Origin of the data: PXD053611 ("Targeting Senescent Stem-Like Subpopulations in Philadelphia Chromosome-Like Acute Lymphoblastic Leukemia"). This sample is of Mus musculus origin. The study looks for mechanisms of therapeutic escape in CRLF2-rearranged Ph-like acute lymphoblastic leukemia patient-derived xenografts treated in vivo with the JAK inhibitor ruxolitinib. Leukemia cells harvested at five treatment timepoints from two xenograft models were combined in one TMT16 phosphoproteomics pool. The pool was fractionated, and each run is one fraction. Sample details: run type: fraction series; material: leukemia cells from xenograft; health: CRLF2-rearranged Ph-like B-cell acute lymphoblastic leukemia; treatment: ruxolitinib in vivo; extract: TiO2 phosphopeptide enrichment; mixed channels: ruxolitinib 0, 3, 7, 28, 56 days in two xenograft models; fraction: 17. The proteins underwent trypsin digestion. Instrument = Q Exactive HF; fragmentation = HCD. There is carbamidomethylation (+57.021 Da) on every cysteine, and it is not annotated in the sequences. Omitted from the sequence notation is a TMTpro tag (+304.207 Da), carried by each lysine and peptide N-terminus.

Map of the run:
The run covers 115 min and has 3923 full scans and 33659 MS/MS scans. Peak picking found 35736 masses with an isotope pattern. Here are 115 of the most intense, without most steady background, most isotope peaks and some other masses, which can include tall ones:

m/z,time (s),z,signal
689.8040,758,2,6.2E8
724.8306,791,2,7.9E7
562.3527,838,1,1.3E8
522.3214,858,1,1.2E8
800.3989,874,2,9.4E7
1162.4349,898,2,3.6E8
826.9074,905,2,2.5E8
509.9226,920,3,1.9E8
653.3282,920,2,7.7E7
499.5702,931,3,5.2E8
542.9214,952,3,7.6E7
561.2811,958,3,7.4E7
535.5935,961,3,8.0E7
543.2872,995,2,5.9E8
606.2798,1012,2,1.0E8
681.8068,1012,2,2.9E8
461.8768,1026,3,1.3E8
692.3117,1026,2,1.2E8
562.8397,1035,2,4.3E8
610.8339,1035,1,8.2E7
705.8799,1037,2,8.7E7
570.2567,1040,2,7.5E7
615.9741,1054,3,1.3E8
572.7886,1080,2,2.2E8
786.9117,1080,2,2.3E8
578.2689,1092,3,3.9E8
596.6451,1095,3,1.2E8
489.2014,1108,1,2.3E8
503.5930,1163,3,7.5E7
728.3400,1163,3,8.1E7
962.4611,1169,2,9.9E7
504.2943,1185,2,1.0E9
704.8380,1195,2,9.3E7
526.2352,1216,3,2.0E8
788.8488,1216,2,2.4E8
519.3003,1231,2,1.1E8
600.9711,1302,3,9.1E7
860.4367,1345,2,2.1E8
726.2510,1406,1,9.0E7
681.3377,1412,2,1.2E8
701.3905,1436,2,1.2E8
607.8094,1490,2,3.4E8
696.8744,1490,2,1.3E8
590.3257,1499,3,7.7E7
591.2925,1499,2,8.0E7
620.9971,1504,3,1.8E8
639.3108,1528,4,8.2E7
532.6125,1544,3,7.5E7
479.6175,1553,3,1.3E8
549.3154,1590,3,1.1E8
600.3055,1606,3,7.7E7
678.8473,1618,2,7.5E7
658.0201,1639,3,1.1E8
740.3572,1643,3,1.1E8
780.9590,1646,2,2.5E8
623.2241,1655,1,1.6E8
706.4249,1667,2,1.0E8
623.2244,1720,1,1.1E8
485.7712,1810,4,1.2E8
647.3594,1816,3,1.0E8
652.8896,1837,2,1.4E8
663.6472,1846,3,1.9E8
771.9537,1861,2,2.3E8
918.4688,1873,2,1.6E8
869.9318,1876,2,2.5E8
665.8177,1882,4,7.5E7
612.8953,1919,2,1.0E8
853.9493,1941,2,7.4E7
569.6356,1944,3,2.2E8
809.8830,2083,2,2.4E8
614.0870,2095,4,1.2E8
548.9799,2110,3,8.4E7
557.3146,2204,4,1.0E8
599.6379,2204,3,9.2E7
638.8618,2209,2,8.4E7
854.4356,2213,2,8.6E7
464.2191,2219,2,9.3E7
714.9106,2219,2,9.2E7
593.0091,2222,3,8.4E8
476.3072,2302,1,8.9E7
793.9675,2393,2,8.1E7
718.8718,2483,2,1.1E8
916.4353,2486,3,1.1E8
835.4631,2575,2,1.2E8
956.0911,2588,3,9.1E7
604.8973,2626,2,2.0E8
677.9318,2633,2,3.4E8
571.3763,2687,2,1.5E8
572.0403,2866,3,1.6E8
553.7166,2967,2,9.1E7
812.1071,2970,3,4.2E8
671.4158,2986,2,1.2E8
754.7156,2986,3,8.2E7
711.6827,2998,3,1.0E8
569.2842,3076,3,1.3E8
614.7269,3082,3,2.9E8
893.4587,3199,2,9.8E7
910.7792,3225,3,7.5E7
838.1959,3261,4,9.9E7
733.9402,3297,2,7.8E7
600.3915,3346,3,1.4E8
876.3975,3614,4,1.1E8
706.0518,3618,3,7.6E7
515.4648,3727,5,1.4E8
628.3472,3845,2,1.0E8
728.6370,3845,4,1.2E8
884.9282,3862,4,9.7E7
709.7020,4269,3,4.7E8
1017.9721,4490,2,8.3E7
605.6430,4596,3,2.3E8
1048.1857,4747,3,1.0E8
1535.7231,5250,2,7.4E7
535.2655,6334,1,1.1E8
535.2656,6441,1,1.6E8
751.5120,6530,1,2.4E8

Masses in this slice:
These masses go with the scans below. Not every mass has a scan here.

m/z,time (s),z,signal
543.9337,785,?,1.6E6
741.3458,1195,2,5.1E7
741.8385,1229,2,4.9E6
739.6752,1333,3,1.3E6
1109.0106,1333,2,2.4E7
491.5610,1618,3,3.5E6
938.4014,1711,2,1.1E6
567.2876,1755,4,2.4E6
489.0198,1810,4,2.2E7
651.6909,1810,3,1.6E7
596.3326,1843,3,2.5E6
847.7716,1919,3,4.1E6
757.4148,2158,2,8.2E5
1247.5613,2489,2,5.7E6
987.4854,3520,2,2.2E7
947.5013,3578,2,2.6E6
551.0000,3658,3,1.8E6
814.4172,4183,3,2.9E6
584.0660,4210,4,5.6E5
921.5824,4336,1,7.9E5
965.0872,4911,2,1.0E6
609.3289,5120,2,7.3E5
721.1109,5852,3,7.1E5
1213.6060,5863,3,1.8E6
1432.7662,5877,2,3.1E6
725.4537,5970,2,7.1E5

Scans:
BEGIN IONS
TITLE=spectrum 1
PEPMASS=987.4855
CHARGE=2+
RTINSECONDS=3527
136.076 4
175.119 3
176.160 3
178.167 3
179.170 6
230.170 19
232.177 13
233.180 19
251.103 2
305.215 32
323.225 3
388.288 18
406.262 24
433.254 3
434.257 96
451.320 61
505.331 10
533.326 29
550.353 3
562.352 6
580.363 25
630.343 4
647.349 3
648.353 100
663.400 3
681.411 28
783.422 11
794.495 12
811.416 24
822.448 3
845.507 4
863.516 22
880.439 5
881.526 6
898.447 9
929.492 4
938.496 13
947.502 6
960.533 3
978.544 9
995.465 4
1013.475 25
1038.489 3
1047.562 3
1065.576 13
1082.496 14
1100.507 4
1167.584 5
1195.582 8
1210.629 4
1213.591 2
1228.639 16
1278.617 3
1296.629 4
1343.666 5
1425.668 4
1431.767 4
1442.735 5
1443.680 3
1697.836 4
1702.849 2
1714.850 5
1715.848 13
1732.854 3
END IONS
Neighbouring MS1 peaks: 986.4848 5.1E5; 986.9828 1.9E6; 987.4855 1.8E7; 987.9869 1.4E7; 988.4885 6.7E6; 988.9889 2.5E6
Annotation: y1+ +K (451.320); y2+ +E (580.363); y3+ +T (681.411); y4+ +L (794.495); b1+ +E (434.257); b2+ +V (533.326); b3+ +D (648.353); b4+ +Y (811.416); b5+ +S (898.447); b6+ +D (1013.475); y2-H2O+ (562.352); y3-H2O+ (663.400); y5-H3PO4+ (863.516); y6-H3PO4+ (978.544); y7-H3PO4+ (1065.576); y8-H3PO4+ (1228.639); y9-H3PO4+ (1343.666); y10-H3PO4+ (1442.735); b3-H2O+ (630.343); b5-H2O+ (880.439); b6-H2O+ (995.465); b7-H3PO4+ (1082.496); b8-H3PO4+ (1195.582); b9-H3PO4+ (1296.629); b10-H3PO4+ (1425.668); a1+ (406.262); a2+ (505.331); a4+ (783.422); precursor-H3PO4++ (938.496); internal YS (251.103); imm Y (136.076); tag ion (305.215)
Putative IDs:
1) EVDYSDS[Phospho]LTEK (95%)

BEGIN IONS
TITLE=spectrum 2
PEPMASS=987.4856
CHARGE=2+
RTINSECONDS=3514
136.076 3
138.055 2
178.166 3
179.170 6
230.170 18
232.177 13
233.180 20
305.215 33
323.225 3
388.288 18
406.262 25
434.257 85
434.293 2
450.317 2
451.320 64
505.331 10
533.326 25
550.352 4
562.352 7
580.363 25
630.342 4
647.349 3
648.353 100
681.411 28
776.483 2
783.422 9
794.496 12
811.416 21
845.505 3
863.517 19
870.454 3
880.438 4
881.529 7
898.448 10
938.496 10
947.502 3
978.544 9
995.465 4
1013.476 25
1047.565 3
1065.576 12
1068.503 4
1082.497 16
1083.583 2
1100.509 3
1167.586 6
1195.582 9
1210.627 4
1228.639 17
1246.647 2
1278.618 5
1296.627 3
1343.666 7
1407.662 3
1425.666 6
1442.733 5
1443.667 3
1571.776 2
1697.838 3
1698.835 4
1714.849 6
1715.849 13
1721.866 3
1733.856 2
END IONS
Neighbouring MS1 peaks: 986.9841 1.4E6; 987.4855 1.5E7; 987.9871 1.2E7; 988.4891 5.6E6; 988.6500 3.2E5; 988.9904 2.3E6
The same precursor as scan 1 and at about the same time. Shared peaks include scan 1's b3+, b4+, b5+, b6+, y1+, y2+, y3+ and y4+.
Annotation: y1+ +K (451.320); y2+ +E (580.363); y3+ +T (681.411); y4+ +L (794.496); b1+ +E (434.257); b2+ +V (533.326); b3+ +D (648.353); b4+ +Y (811.416); b5+ +S (898.448); b6+ +D (1013.476); y1-NH3+ (434.293); y2-H2O+ (562.352); y4-H2O+ (776.483); y5-H3PO4+ (863.517); y6-H3PO4+ (978.544); y7-H3PO4+ (1065.576); y8-H3PO4+ (1228.639); y9-H3PO4+ (1343.666); y10-H3PO4+ (1442.733); b3-H2O+ (630.342); b5-H2O+ (880.438); b6-H2O+ (995.465); b7-H3PO4+ (1082.497); b8-H3PO4+ (1195.582); b9-H3PO4+ (1296.627); b10-H3PO4+ (1425.666); a1+ (406.262); a2+ (505.331); a4+ (783.422); a5+ (870.454); precursor-H3PO4++ (938.496); imm Y (136.076); tag ion (305.215)
Putative IDs:
1) EVDYSDS[Phospho]LTEK (99%)

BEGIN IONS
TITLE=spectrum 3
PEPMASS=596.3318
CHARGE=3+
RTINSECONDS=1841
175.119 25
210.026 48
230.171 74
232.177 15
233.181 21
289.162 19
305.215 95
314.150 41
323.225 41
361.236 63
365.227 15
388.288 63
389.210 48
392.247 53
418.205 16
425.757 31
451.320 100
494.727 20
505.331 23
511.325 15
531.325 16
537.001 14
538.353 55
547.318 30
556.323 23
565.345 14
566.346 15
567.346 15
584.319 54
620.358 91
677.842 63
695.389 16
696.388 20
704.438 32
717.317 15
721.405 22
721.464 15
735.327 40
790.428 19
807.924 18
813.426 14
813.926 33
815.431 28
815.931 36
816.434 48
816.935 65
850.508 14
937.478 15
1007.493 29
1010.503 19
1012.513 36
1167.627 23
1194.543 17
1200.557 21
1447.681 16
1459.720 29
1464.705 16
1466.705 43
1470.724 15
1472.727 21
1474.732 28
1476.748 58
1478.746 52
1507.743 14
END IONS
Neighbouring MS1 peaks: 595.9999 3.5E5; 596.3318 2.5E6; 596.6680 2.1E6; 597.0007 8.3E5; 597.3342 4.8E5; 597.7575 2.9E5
Annotation: y1+ +K (451.320); y4+ +GGR (721.464); y4++ (361.236); y5+ +E (850.508); y5++ (425.757); y8+ +TSE (1167.627); y8++ (584.319); b1+ +S (392.247); b2+ +L (505.331); b3+ +D (620.358); b4+ +T (721.405); b6+ +SE (937.478); y4-NH3+ (704.438); b5-H2O+ (790.428); tag ion (305.215)
Putative IDs:
1) SLDTSEEGGRK (99%)

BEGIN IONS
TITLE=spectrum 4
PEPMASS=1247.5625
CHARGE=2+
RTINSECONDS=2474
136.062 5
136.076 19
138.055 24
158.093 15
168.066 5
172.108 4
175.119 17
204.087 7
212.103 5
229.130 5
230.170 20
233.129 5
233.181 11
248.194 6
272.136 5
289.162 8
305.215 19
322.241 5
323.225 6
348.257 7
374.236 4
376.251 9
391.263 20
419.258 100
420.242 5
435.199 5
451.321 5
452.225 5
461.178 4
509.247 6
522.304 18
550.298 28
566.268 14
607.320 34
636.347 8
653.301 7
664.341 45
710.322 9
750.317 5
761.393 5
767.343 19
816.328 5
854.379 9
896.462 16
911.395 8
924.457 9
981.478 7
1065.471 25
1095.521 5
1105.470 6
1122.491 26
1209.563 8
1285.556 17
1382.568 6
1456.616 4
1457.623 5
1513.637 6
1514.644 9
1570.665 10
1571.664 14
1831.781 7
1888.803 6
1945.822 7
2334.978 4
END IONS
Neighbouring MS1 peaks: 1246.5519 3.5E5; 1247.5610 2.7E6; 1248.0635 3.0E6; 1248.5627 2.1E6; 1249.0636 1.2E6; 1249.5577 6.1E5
Annotation: y1+ +R (175.119); y3+ +GG (289.162); y4+ +Y (452.225); y5+ +G (509.247); y6+ +G (566.268); y7+ +S (653.301); y8+ +G (710.322); y9+ +G (767.343); y10+ +S (854.379); y11+ +G (911.395); y13+ +PG (1065.471); y14+ +G (1122.491); y15+ +Y (1285.556); y17+ +GN (1456.616); y18+ +G (1513.637); y19+ +G (1570.665); b1+ +N (419.258); b2+ +M (550.298); b3+ +G (607.320); b4+ +G (664.341); b5+ +P (761.393); b6+ +Y (924.457); b7+ +G (981.478); b9+ +GG (1095.521); b10+ +N (1209.563); y1-NH3+ (158.093); y3-NH3+ (272.136); y4-NH3+ (435.199); y9-NH3+ (750.317); y14-NH3+ (1105.470); y16-NH3+ (1382.568); a1+ (391.263); a2+ (522.304); a4+ (636.347); a6+ (896.462); internal GGP (212.103); imm Y (136.076); tag ion (305.215); y17+ isotope (1457.623); y18+ isotope (1514.644); y19+ isotope (1571.664)
Putative IDs:
1) NMGGPYGGGNYGPGGSGGSGGYGGR (99%)

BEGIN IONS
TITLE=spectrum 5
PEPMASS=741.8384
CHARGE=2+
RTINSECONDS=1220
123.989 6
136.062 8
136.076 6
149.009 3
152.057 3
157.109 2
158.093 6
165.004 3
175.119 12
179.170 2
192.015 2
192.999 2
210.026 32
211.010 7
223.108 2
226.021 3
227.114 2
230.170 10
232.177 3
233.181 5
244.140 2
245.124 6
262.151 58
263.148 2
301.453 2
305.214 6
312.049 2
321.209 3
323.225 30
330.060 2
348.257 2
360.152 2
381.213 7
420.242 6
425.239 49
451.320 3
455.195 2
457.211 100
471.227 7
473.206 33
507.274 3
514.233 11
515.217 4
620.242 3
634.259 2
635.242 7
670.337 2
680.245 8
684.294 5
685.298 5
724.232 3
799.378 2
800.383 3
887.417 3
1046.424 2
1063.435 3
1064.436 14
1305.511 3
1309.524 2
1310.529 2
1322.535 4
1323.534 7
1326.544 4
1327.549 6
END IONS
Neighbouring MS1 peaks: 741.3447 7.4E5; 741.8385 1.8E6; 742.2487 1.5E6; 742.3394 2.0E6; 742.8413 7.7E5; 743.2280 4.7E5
Annotation: y1+ +R (175.119); y2+ +S (262.151); y6+ (684.294); y9+ +SYE (1063.435); b1+ +D (420.242); b2+ +S (507.274); b3+ +Y (670.337); b4+ +E (799.378); y1-H2O+ (157.109); y1-NH3+ (158.093); y2-H2O+ (244.140); y2-NH3+ (245.124); y3-NH3+ (360.152); imm Y (136.076); tag ion (305.214)
Putative IDs:
1) DSYESYGN[Deamidated]SR (99%)

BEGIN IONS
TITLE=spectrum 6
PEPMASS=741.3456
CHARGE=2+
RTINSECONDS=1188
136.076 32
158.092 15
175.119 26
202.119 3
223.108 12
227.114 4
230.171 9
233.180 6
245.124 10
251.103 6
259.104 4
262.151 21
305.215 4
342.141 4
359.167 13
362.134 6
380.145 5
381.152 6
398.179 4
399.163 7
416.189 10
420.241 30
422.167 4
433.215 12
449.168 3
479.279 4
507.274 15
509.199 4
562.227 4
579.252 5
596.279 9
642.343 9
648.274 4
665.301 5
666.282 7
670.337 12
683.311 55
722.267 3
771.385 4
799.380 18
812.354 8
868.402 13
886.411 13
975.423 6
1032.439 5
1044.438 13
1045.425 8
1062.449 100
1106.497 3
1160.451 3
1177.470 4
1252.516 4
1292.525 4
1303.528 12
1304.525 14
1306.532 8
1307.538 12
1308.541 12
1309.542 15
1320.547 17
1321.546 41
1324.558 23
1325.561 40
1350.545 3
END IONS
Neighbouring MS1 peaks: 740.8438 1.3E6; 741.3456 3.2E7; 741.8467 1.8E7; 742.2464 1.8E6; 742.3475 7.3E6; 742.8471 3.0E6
Relative to scan 5, this peptide measures about 0.99 Da lighter. Shared peaks include scan 5's b1+, b2+, b3+, b4+, y1+ and y2+. Shifted by that mass: that scan's y6+ to 683.311, y9+ to 1062.449.
Annotation: y1+ +R (175.119); y2+ +S (262.151); y4+ +GN (433.215); y5+ +Y (596.279); y6+ +S (683.311); y7+ +E (812.354); y8+ +Y (975.423); y9+ +S (1062.449); b1+ +D (420.241); b2+ +S (507.274); b3+ +Y (670.337); b4+ +E (799.380); b5+ +S (886.411); b7+ +YG (1106.497); y1-NH3+ (158.092); y2-NH3+ (245.124); y3-NH3+ (359.167); y4-NH3+ (416.189); y5-NH3+ (579.252); y6-H2O+ (665.301); y6-NH3+ (666.282); y9-H2O+ (1044.438); y9-NH3+ (1045.425); b5-H2O+ (868.402); a2+ (479.279); a3+ (642.343); a4+ (771.385); internal SY-CO (223.108); internal SY (251.103); internal GNS (259.104); internal SYE-H2O (362.134); internal SYE (380.145); internal SYGN (422.167); imm Y (136.076); tag ion (305.215)
Putative IDs:
1) DSYESYGNSR (99%)

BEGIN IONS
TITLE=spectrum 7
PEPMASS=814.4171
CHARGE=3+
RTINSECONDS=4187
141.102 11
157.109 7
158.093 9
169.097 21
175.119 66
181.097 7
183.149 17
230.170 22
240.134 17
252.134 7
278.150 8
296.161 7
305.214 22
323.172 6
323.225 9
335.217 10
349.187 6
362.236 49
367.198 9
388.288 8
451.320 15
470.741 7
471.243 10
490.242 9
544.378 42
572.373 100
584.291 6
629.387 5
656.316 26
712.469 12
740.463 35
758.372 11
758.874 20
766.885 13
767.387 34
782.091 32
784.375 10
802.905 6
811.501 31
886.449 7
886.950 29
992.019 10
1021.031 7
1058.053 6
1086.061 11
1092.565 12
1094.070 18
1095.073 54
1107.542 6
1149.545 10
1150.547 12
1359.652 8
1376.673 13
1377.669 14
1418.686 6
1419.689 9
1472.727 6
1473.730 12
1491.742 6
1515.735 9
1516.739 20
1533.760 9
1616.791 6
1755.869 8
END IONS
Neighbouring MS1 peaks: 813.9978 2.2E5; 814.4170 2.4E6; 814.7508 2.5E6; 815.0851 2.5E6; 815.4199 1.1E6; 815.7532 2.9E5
Annotation: y1+ +R (175.119); y3+ +WE (490.242); b1+ +G (362.236); b3+ +PL (572.373); b5+ +PA (740.463); b6+ +A (811.501); y1-H2O+ (157.109); y1-NH3+ (158.093); y5-H3PO4+ (656.316); y6-H3PO4+ (784.375); y7-H3PO4++ (470.741); y13-H3PO4++ (766.885); y16-H3PO4++ (886.449); a3+ (544.378); a5+ (712.469); internal PAA (240.134); internal PPT-H2O (278.150); internal PPT (296.161); internal APPT (367.198); tag ion (305.214)
Putative IDs:
1) GPLPAAPPTAPERQPS[Phospho]WER (99%)

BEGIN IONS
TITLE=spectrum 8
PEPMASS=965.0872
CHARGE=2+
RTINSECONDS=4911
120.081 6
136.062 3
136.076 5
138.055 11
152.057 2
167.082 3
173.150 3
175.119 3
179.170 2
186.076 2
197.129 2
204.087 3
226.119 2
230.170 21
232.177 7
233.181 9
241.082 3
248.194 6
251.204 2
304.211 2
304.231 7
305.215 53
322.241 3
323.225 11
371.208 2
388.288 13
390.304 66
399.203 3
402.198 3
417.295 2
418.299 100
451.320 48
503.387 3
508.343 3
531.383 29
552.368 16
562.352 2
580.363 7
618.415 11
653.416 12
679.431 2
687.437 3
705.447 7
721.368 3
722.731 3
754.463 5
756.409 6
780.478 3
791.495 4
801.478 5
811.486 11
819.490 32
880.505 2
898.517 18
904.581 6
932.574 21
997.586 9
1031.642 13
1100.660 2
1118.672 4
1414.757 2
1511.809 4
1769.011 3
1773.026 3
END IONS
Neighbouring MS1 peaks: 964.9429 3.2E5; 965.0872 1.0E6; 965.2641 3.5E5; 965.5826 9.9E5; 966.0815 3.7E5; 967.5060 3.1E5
Annotation: y1+ +K (451.320); y2+ +T (552.368); y3+ +T (653.416); y4+ +T (754.463); y5+ +G (811.486); y6+ +S (898.517); y7+ +V (997.586); b1+ +I (418.299); b2+ +I (531.383); b3+ +S (618.415); b4+ +S (705.447); b5+ +N (819.490); b6+ +I (932.574); b7+ +V (1031.642); b8+ +S (1118.672); y6-H2O+ (880.505); b4-H2O+ (687.437); b5-H2O+ (801.478); b8-H2O+ (1100.660); a1+ (390.304); a2+ (503.387); a5+ (791.495); a6+ (904.581); internal ISSN (402.198); tag ion (305.215)
Putative IDs:
1) IISSNIVSGTTTK (90%)

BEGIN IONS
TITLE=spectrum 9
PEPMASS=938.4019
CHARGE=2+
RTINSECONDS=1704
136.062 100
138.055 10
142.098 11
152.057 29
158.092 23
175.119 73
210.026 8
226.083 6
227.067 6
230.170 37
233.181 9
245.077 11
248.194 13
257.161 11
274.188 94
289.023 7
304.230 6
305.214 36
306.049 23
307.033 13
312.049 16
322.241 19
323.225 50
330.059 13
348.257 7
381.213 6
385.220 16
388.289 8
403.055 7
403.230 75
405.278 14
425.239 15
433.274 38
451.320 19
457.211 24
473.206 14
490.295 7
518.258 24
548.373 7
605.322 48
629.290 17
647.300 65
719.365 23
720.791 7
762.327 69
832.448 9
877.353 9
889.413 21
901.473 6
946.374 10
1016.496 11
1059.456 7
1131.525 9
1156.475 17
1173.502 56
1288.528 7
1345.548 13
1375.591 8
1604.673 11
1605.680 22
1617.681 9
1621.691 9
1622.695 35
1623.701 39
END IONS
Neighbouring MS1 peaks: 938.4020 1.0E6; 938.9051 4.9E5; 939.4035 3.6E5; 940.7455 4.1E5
Annotation: y1+ +R (175.119); y2+ +V (274.188); y3+ +E (403.230); y4+ +D (518.258); y5+ +E (647.300); y6+ +D (762.327); y7+ +D (877.353); b1+ +Q (433.274); b2+ +G (490.295); b3+ +D (605.322); b4+ +N (719.365); b5+ +I (832.448); y1-NH3+ (158.092); y2-NH3+ (257.161); y3-H2O+ (385.220); y5-H2O+ (629.290); y8-H3PO4+ (946.374); y9-H3PO4+ (1059.456); y10-H3PO4+ (1173.502); y11-H3PO4+ (1288.528); y12-H3PO4+ (1345.548); b6-H3PO4+ (901.473); b7-H3PO4+ (1016.496); b8-H3PO4+ (1131.525); b10-H3PO4+ (1375.591); a1+ (405.278); precursor-H3PO4++ (889.413); internal DE-H2O (227.067); internal DE (245.077); tag ion (305.214)
Putative IDs:
1) QGDNIS[Phospho]DDEDEVR (99%)

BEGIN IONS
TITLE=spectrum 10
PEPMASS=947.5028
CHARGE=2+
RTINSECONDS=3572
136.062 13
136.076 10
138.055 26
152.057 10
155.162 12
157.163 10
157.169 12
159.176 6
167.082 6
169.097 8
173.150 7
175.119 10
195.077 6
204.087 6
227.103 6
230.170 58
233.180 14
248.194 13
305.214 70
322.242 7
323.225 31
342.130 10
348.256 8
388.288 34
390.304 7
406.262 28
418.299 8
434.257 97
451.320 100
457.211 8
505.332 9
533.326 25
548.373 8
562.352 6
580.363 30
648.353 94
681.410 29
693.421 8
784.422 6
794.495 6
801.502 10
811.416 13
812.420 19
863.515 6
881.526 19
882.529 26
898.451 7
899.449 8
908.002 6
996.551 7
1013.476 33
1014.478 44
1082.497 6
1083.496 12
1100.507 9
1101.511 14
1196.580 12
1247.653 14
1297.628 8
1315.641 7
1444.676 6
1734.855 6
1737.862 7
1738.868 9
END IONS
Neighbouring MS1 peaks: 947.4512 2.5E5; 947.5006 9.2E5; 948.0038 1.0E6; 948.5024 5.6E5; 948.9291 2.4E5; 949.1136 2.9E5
Against scan 1, the neutral mass is about 79.97 Da lighter. Recurring here: that scan's b3+, b4+, b5+, b6+, y1+, y2+, y3+ and y4+.
Annotation: y1+ +K (451.320); y2+ +E (580.363); y3+ +T (681.410); y4+ +L (794.495); y5+ +S (881.526); y6+ +D (996.551); b1+ +E (434.257); b2+ +V (533.326); b3+ +D (648.353); b4+ +Y (811.416); b5+ +S (898.451); b6+ +D (1013.476); b7+ +S (1100.507); y2-H2O+ (562.352); y5-H2O+ (863.515); b7-H2O+ (1082.497); a1+ (406.262); a2+ (505.332); imm Y (136.076); tag ion (305.214); b5+ isotope (899.449)
Putative IDs:
1) EVDYSDSLTEK (99%)

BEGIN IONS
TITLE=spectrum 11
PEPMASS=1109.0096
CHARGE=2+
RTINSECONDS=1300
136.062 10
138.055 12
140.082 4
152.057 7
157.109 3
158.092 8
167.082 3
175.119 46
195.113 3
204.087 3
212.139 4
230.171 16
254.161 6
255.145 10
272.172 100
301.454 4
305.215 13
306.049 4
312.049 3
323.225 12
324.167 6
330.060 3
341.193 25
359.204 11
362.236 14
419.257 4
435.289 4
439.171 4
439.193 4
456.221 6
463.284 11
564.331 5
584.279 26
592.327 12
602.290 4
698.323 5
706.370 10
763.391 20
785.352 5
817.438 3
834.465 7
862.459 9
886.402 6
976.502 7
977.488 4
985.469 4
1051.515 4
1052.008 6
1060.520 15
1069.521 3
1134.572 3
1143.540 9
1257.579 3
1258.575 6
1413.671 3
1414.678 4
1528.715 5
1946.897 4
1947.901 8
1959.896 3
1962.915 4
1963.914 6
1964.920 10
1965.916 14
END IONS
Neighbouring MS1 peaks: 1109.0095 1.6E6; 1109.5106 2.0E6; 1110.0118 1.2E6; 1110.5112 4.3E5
Annotation: y1+ +R (175.119); y2+ +P (272.172); y3+ +S[Phospho] (439.171); b1+ +G (362.236); b2+ +T (463.284); b3+ +E (592.327); b4+ +N (706.370); b5+ +G (763.391); b6+ +V (862.459); b7+ +N (976.502); b9+ +GT (1134.572); y1-H2O+ (157.109); y1-NH3+ (158.092); y2-H2O+ (254.161); y2-NH3+ (255.145); y3-H3PO4+ (341.193); y4-H3PO4+ (456.221); y6-H3PO4+ (584.279); y7-H3PO4+ (698.323); y8-H3PO4+ (785.352); y9-H3PO4+ (886.402); y10-H3PO4+ (985.469); y12-H3PO4+ (1143.540); y13-H3PO4+ (1257.579); y15-H3PO4+ (1413.671); a2+ (435.289); a3+ (564.331); a6+ (834.465); tag ion (305.215); y15-H3PO4+ isotope (1414.678)
Putative IDs:
1) GTENGVNGTVTSNGADS[Phospho]PR (99%)

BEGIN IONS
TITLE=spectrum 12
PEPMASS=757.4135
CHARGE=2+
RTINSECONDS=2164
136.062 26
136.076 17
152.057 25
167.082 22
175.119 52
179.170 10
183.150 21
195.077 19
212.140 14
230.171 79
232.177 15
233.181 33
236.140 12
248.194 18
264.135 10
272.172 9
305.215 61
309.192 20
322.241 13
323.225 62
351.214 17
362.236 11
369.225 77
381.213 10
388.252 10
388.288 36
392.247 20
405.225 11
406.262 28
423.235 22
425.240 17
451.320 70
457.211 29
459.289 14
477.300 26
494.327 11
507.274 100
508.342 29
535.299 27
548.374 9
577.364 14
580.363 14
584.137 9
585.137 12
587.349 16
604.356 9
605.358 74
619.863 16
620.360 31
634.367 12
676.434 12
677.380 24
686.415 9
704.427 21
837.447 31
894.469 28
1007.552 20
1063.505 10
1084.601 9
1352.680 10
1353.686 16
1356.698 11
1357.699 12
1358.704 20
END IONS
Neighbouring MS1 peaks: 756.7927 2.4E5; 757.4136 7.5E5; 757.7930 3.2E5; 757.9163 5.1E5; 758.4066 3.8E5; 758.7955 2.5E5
Annotation: y1+ +K (451.320); y2+ +E (580.363); y4+ +PC (837.447); y5+ +G (894.469); y6+ +L (1007.552); b1+ +S (392.247); b2+ +D (507.274); b3+ +L (620.360); b4+ +G (677.380); b7+ +PCE (1063.505); tag ion (305.215)
Putative IDs:
1) SDLGPCEK (99%)

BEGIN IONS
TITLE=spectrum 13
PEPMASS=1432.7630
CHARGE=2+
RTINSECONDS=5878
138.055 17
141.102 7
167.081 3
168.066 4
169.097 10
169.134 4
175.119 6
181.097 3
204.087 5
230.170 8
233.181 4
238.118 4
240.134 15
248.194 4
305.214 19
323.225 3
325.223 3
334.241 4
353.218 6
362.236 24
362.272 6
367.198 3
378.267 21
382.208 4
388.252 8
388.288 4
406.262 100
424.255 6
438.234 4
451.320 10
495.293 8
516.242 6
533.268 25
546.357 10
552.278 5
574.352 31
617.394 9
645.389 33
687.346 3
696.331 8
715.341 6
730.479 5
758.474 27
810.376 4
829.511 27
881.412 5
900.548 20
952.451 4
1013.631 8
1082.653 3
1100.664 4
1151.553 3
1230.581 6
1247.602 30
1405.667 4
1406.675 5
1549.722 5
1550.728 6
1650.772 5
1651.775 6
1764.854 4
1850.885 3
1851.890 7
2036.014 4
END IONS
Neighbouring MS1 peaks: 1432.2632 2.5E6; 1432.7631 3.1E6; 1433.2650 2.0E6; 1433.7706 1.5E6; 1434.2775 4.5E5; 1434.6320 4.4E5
Annotation: y1+ +R (175.119); y5+ (533.268); y6+ +Y (696.331); y7+ +N (810.376); y8+ +A (881.412); y9+ +A (952.451); y12+ +PPT (1247.602); y14+ +GT (1405.667); y16+ +GS (1549.722); y17+ +T (1650.772); y19+ +SL (1850.885); b1+ +T (406.262); b3+ +PA (574.352); b4+ +A (645.389); b5+ +L (758.474); b6+ +A (829.511); b7+ +A (900.548); b8+ +L (1013.631); b9+ +S (1100.664); y5-NH3+ (516.242); y12-NH3+ (1230.581); b9-H2O+ (1082.653); a1+ (378.267); a3+ (546.357); a4+ (617.394); a5+ (730.479); internal PA-CO (141.102); internal PA (169.097); internal PAA (240.134); internal PAAL (353.218); internal PPTA (367.198); internal PAALA (424.255); internal PPTAA (438.234); internal PAALAA (495.293); internal PPTAAN (552.278); tag ion (305.214); y14+ isotope (1406.675); y16+ isotope (1550.728); y17+ isotope (1651.775); y19+ isotope (1851.890)
Putative IDs:
1) TPAALAALSLTGSGTPPTAANYPSSSR selected as M+1 (99%)

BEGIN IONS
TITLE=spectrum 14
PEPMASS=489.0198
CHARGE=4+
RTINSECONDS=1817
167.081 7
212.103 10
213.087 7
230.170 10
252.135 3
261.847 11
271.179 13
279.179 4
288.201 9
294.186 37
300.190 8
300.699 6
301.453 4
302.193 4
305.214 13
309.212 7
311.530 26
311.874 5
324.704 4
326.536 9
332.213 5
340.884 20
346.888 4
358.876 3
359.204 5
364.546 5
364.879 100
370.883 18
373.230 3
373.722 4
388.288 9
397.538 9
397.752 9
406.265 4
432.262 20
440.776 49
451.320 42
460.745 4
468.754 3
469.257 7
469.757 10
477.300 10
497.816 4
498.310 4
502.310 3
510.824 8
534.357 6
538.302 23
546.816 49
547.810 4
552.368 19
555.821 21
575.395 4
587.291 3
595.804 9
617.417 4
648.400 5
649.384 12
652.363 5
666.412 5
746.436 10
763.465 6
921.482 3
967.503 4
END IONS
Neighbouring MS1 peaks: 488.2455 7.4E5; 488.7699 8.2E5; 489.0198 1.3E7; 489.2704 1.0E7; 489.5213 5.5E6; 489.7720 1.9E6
Annotation: y1+ +K (451.320); y2+ +T (552.368); y3+ +N (666.412); y4+ +P (763.465); b2+ +RR (617.417); b2++ (309.212); b4++ +PP (406.265); b4+++ (271.179); b7++ +S[Phospho]PD (595.804); b7+++ (397.538); y2-H2O+ (534.357); y3-H2O+ (648.400); y3-NH3+ (649.384); y3-H2O++ (324.704); y4-NH3+ (746.436); y4-H2O++ (373.230); y4-NH3++ (373.722); b2-NH3++ (300.699); b4-NH3++ (397.752); b5-H3PO4++ (440.776); b7-H3PO4++ (546.816); b7-NH3++ (587.291); b9-H3PO4++ (652.363); tag ion (305.214)
Putative IDs:
1) RRPPS[Phospho]PDPNTK (99%)

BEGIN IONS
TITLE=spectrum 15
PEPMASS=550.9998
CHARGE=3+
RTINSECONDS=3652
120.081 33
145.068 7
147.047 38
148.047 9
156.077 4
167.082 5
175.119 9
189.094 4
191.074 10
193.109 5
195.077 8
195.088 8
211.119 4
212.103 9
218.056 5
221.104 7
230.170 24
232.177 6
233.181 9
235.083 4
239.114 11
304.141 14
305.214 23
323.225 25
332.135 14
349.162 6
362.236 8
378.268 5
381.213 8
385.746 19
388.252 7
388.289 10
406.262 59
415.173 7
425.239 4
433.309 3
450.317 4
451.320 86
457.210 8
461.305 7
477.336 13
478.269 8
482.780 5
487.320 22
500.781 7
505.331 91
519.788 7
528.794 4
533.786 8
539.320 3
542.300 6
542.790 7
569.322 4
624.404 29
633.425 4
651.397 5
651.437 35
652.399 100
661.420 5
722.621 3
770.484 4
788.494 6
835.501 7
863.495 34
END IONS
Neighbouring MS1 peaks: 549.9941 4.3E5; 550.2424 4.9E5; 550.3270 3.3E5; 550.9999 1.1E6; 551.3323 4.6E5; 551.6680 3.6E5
Annotation: y1+ +K (451.320); y3+ +TV (651.437); y4+ +H (788.494); b1+ +T (406.262); b2+ +V (505.331); b3+ +F (652.399); b5+ +PN (863.495); b6++ +H (500.781); y1-H2O+ (433.309); y3-H2O+ (633.425); y4-H2O+ (770.484); y4-H2O++ (385.746); b2-H2O+ (487.320); b7-H2O++ (542.300); b7-NH3++ (542.790); a1+ (378.268); a2+ (477.336); a3+ (624.404); a5+ (835.501); internal HT-CO (211.119); internal PN (212.103); internal HT-H2O (221.104); internal HT (239.114); internal PNH (349.162); imm F (120.081); tag ion (305.214)
Putative IDs:
1) TVFPNHTVK (98%)

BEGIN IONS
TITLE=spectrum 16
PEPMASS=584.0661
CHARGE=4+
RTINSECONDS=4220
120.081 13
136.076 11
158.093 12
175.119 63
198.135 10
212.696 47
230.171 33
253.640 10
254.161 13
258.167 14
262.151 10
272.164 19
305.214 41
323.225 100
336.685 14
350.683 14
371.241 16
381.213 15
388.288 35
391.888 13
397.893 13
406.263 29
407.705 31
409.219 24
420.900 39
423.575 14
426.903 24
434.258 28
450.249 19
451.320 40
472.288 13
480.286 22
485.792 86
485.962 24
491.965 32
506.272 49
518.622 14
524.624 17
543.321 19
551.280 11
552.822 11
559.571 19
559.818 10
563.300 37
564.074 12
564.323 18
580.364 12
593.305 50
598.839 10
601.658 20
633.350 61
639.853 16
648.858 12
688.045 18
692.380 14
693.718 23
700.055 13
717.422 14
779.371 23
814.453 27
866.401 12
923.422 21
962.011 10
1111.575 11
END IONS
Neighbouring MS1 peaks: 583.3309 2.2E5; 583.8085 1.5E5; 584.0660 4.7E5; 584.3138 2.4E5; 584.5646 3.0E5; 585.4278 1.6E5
Annotation: y1+ +K (451.320); y2+ +E (580.364); y3+ +H (717.422); y5++ +PR (485.792); b1+ +E (434.258); b2+ +E (563.300); b3++ +H (350.683); b5++ +GG (407.705); b8++ +LIR (598.839); b9-H3PO4++ (633.350); a1+ (406.263); precursor-H3PO4++++ (559.571); tag ion (305.214); precursor-H3PO4++++ isotope (559.818)
Putative IDs:
1) EEHGGLIRS[Phospho]PRHEK (99%)

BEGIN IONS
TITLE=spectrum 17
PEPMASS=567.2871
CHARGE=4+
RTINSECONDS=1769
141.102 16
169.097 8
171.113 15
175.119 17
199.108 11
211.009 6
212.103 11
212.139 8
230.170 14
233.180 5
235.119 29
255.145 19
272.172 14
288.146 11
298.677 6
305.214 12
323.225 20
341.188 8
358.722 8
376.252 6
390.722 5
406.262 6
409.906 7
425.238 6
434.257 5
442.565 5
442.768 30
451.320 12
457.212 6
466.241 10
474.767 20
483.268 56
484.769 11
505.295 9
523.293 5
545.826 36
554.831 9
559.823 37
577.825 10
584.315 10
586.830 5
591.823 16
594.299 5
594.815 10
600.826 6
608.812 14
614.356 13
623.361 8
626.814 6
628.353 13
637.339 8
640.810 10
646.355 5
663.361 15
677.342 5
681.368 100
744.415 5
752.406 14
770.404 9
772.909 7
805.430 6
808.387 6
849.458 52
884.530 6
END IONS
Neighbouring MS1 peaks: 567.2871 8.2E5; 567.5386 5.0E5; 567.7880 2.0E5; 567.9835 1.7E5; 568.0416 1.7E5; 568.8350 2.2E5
Annotation: y1+ +R (175.119); y2+ +P (272.172); y4+ +PN (483.268); y5+ +T (584.315); y6+ +P (681.368); y6++ (341.188); y7+ +A (752.406); y8+ +P (849.458); b1+ +T (406.262); b4++ +AM[Oxidation]R (390.722); b8++ (640.810); y2-NH3+ (255.145); y4-NH3+ (466.241); y6-H2O+ (663.361); y14-H3PO4++ (772.909); b6-H3PO4++ (474.767); b7-H3PO4++ (523.293); b8-H3PO4++ (591.823); internal PA-CO (141.102); internal PA (169.097); internal PT-CO (171.113); internal PT (199.108); internal PN (212.103); internal PH (235.119); tag ion (305.214)
Putative IDs:
1) TAM[Oxidation]RVS[Phospho]PHHPAPTPNPR (99%)

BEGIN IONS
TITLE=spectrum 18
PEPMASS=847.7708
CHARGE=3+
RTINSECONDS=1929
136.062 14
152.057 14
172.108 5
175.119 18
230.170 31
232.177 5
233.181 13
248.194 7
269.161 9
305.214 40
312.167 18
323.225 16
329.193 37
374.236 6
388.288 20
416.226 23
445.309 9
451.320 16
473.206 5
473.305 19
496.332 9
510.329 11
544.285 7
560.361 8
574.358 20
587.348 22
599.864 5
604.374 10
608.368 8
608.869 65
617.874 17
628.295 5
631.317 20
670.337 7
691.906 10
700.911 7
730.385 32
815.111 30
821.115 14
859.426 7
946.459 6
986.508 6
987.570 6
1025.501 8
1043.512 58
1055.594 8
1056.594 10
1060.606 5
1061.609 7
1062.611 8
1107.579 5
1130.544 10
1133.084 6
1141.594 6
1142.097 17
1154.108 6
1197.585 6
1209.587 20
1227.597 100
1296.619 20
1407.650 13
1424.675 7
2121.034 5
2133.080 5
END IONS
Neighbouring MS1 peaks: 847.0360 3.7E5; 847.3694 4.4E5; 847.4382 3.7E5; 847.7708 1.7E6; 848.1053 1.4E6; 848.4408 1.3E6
Annotation: y1+ +R (175.119); y3+ +PG (329.193); y4+ +S (416.226); y5+ +Q (544.285); y6+ +S (631.317); y7+ +V (730.385); y8+ +E (859.426); y9+ +S (946.459); y10+ +P (1043.512); y11+ +S (1130.544); y12+ +P (1227.597); b2+ +PA (473.305); b3+ +N (587.348); b4++ +K (510.329); b5++ +Q (574.358); y3-NH3+ (312.167); y10-H2O+ (1025.501); y12-H2O+ (1209.587); y13-H3PO4+ (1296.619); y14-H3PO4+ (1424.675); b6-H3PO4++ (608.869); b8-H3PO4++ (700.911); a2+ (445.309); precursor-H3PO4+++ (815.111); internal PSEVSQ (628.295); tag ion (305.214)
Putative IDs:
1) PANKQS[Phospho]PSPSEVSQSPGR (98%)

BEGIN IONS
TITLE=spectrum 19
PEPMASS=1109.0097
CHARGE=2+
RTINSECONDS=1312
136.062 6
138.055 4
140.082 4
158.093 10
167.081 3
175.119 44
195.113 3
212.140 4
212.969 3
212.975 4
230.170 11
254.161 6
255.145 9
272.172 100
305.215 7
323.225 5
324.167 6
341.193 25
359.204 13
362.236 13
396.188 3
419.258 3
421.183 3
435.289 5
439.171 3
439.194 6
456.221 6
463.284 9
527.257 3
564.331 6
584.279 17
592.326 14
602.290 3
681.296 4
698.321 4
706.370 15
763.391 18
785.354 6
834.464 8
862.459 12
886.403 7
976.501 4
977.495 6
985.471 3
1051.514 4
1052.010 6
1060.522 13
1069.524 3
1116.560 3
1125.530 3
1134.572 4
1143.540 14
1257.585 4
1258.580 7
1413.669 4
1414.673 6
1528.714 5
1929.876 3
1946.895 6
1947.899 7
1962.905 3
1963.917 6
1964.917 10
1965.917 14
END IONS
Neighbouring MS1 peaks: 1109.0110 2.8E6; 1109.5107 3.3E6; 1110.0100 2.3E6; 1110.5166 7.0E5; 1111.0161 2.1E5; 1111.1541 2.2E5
Same precursor as scan 11 and at about the same time. The peaks in common include that scan's b4+, b5+, b6+, b7+, b9+, y1+, y2+ and y3+.
Annotation: y1+ +R (175.119); y2+ +P (272.172); y3+ +S[Phospho] (439.171); b1+ +G (362.236); b2+ +T (463.284); b3+ +E (592.326); b4+ +N (706.370); b5+ +G (763.391); b6+ +V (862.459); b7+ +N (976.501); b9+ +GT (1134.572); y1-NH3+ (158.093); y2-H2O+ (254.161); y2-NH3+ (255.145); y3-H3PO4+ (341.193); y4-H3PO4+ (456.221); y5-H3PO4+ (527.257); y6-H3PO4+ (584.279); y7-H3PO4+ (698.321); y8-H3PO4+ (785.354); y9-H3PO4+ (886.403); y10-H3PO4+ (985.471); y12-H3PO4+ (1143.540); y13-H3PO4+ (1257.585); y15-H3PO4+ (1413.669); b9-H2O+ (1116.560); a2+ (435.289); a3+ (564.331); a6+ (834.464); tag ion (305.215); y15-H3PO4+ isotope (1414.673)
Putative IDs:
1) GTENGVNGTVTSNGADS[Phospho]PR (99%)

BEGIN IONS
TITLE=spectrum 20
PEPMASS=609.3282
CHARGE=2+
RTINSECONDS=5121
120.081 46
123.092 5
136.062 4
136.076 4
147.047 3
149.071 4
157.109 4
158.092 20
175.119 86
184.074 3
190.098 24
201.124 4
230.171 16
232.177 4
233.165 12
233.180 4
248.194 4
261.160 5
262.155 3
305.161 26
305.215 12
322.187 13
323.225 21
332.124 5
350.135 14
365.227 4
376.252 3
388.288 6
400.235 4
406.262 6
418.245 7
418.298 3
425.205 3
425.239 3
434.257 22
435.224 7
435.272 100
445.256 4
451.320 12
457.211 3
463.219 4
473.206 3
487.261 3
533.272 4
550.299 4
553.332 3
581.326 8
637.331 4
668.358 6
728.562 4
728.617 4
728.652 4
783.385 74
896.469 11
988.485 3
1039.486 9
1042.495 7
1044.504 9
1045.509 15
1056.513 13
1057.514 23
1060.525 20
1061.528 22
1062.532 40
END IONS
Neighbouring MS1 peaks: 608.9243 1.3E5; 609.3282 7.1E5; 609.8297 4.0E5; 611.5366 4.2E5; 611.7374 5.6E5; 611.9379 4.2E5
Annotation: y1+ +R (175.119); y2+ +F (322.187); y3+ +I (435.272); y4+ +D (550.299); y5+ +S (637.331); b1+ +E (434.257); b2+ +F (581.326); b3+ +S (668.358); b4+ +D (783.385); b5+ +I (896.469); y1-H2O+ (157.109); y1-NH3+ (158.092); y2-NH3+ (305.161); y3-NH3+ (418.245); y4-NH3+ (533.272); a1+ (406.262); a2+ (553.332); internal IF-CO (233.165); internal IF (261.160); internal FSD-H2O (332.124); internal FSD (350.135); internal FSDI (463.219); imm F (120.081); tag ion (305.215)
Putative IDs:
1) EFSDIFR (90%)

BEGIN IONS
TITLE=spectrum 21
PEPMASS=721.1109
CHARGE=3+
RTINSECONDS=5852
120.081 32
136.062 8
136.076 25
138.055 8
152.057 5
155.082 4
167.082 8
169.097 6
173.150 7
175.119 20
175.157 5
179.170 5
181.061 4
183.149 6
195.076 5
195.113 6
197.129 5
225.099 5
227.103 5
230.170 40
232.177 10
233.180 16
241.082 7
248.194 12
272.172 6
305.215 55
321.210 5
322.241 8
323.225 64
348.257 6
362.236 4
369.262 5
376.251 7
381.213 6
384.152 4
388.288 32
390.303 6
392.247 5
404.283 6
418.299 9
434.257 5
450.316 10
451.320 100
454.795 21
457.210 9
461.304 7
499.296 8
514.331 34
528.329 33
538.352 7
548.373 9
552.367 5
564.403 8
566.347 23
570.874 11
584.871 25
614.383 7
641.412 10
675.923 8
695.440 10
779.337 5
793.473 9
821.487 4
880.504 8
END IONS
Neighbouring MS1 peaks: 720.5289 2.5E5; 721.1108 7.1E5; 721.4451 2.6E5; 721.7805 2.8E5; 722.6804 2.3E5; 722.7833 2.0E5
Annotation: y1+ +K (451.320); y2+ +D (566.347); y5+ +AGV (793.473); y6+ +S (880.504); b1++ +K (369.262); b3++ +GN (454.795); b4++ +F (528.329); b5++ +I (584.871); b6++ +L (641.412); b7-H2O++ (675.923); imm F (120.081); tag ion (305.215)
Putative IDs:
1) KGNFILSAGVDK (99%)

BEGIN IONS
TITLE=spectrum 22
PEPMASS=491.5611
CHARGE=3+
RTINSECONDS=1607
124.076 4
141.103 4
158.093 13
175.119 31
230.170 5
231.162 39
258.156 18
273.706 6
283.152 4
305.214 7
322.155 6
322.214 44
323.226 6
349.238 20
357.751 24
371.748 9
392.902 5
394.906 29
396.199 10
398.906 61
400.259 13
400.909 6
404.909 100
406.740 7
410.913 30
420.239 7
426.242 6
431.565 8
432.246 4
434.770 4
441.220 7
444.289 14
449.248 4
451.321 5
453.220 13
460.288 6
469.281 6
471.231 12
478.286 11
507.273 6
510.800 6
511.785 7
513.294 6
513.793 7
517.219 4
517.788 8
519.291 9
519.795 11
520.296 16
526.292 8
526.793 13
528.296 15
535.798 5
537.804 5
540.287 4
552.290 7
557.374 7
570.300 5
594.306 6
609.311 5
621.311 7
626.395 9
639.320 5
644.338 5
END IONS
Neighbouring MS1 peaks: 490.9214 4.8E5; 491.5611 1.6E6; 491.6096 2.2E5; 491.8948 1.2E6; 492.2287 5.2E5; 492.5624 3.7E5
Annotation: y1+ +R (175.119); y2+ +M[Oxidation] (322.155); b1++ +R (231.162); b5++ (449.248); y1-NH3+ (158.093); y2-CH4SO+ (258.156); b2-NH3+ (557.374); b3-H3PO4++ (322.214); b4-H3PO4++ (371.748); b5-H3PO4++ (400.259); tag ion (305.214)
Putative IDs:
1) RLS[Phospho]VGS[Phospho]SM[Oxidation]R (55%)
2) RLS[Phospho]VGSS[Phospho]M[Oxidation]R (45%)
The peaks do not settle the modification site.

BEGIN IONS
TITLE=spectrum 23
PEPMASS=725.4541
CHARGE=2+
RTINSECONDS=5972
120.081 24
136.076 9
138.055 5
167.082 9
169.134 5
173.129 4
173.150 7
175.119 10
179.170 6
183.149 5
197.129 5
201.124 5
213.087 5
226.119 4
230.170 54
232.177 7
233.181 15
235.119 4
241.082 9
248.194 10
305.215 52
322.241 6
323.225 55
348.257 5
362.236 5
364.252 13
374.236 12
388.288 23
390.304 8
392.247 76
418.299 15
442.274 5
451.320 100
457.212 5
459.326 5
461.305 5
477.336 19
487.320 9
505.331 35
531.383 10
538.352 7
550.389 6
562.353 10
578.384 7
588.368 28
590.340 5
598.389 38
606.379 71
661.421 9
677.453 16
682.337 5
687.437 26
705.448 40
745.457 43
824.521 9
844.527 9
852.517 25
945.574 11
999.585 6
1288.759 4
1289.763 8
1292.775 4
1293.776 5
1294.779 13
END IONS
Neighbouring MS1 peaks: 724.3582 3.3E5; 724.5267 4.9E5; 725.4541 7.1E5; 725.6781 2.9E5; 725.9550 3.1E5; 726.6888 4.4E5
Annotation: y1+ +K (451.320); y2+ +F (598.389); y3+ +F (745.457); y4+ +V (844.527); y5+ +T (945.574); b1+ +S (392.247); b2+ +I (505.331); b3+ +T (606.379); b4+ +V (705.448); b5+ +F (852.517); b6+ +F (999.585); b2-H2O+ (487.320); b3-H2O+ (588.368); b4-H2O+ (687.437); a1+ (364.252); a2+ (477.336); a3+ (578.384); a4+ (677.453); a5+ (824.521); internal TV-CO (173.129); internal TV (201.124); imm F (120.081); tag ion (305.215)
Putative IDs:
1) SITVFFK (99%)

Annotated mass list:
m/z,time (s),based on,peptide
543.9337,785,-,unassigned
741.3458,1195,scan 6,DSYESYGNSR
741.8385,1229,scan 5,DSYESYGN[Deamidated]SR
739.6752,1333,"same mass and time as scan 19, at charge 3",GTENGVNGTVTSNGADS[Phospho]PR
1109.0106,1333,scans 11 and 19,GTENGVNGTVTSNGADS[Phospho]PR
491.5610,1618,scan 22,RLS[Phospho]VGS[Phospho]SM[Oxidation]R (site uncertain)
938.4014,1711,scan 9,QGDNIS[Phospho]DDEDEVR
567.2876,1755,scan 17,TAM[Oxidation]RVS[Phospho]PHHPAPTPNPR
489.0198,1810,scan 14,RRPPS[Phospho]PDPNTK
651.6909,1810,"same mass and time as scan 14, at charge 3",RRPPS[Phospho]PDPNTK
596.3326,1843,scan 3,SLDTSEEGGRK
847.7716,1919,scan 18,PANKQS[Phospho]PSPSEVSQSPGR
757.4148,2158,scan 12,SDLGPCEK
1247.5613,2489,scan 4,NMGGPYGGGNYGPGGSGGSGGYGGR
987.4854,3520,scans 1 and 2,EVDYSDS[Phospho]LTEK
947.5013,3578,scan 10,EVDYSDSLTEK
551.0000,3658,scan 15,TVFPNHTVK
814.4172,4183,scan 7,GPLPAAPPTAPERQPS[Phospho]WER
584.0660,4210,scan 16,EEHGGLIRS[Phospho]PRHEK
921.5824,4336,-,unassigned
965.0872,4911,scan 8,IISSNIVSGTTTK
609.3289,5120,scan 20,EFSDIFR
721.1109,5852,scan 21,KGNFILSAGVDK
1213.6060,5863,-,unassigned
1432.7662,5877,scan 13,TPAALAALSLTGSGTPPTAANYPSSSR selected as M+1
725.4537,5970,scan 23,SITVFFK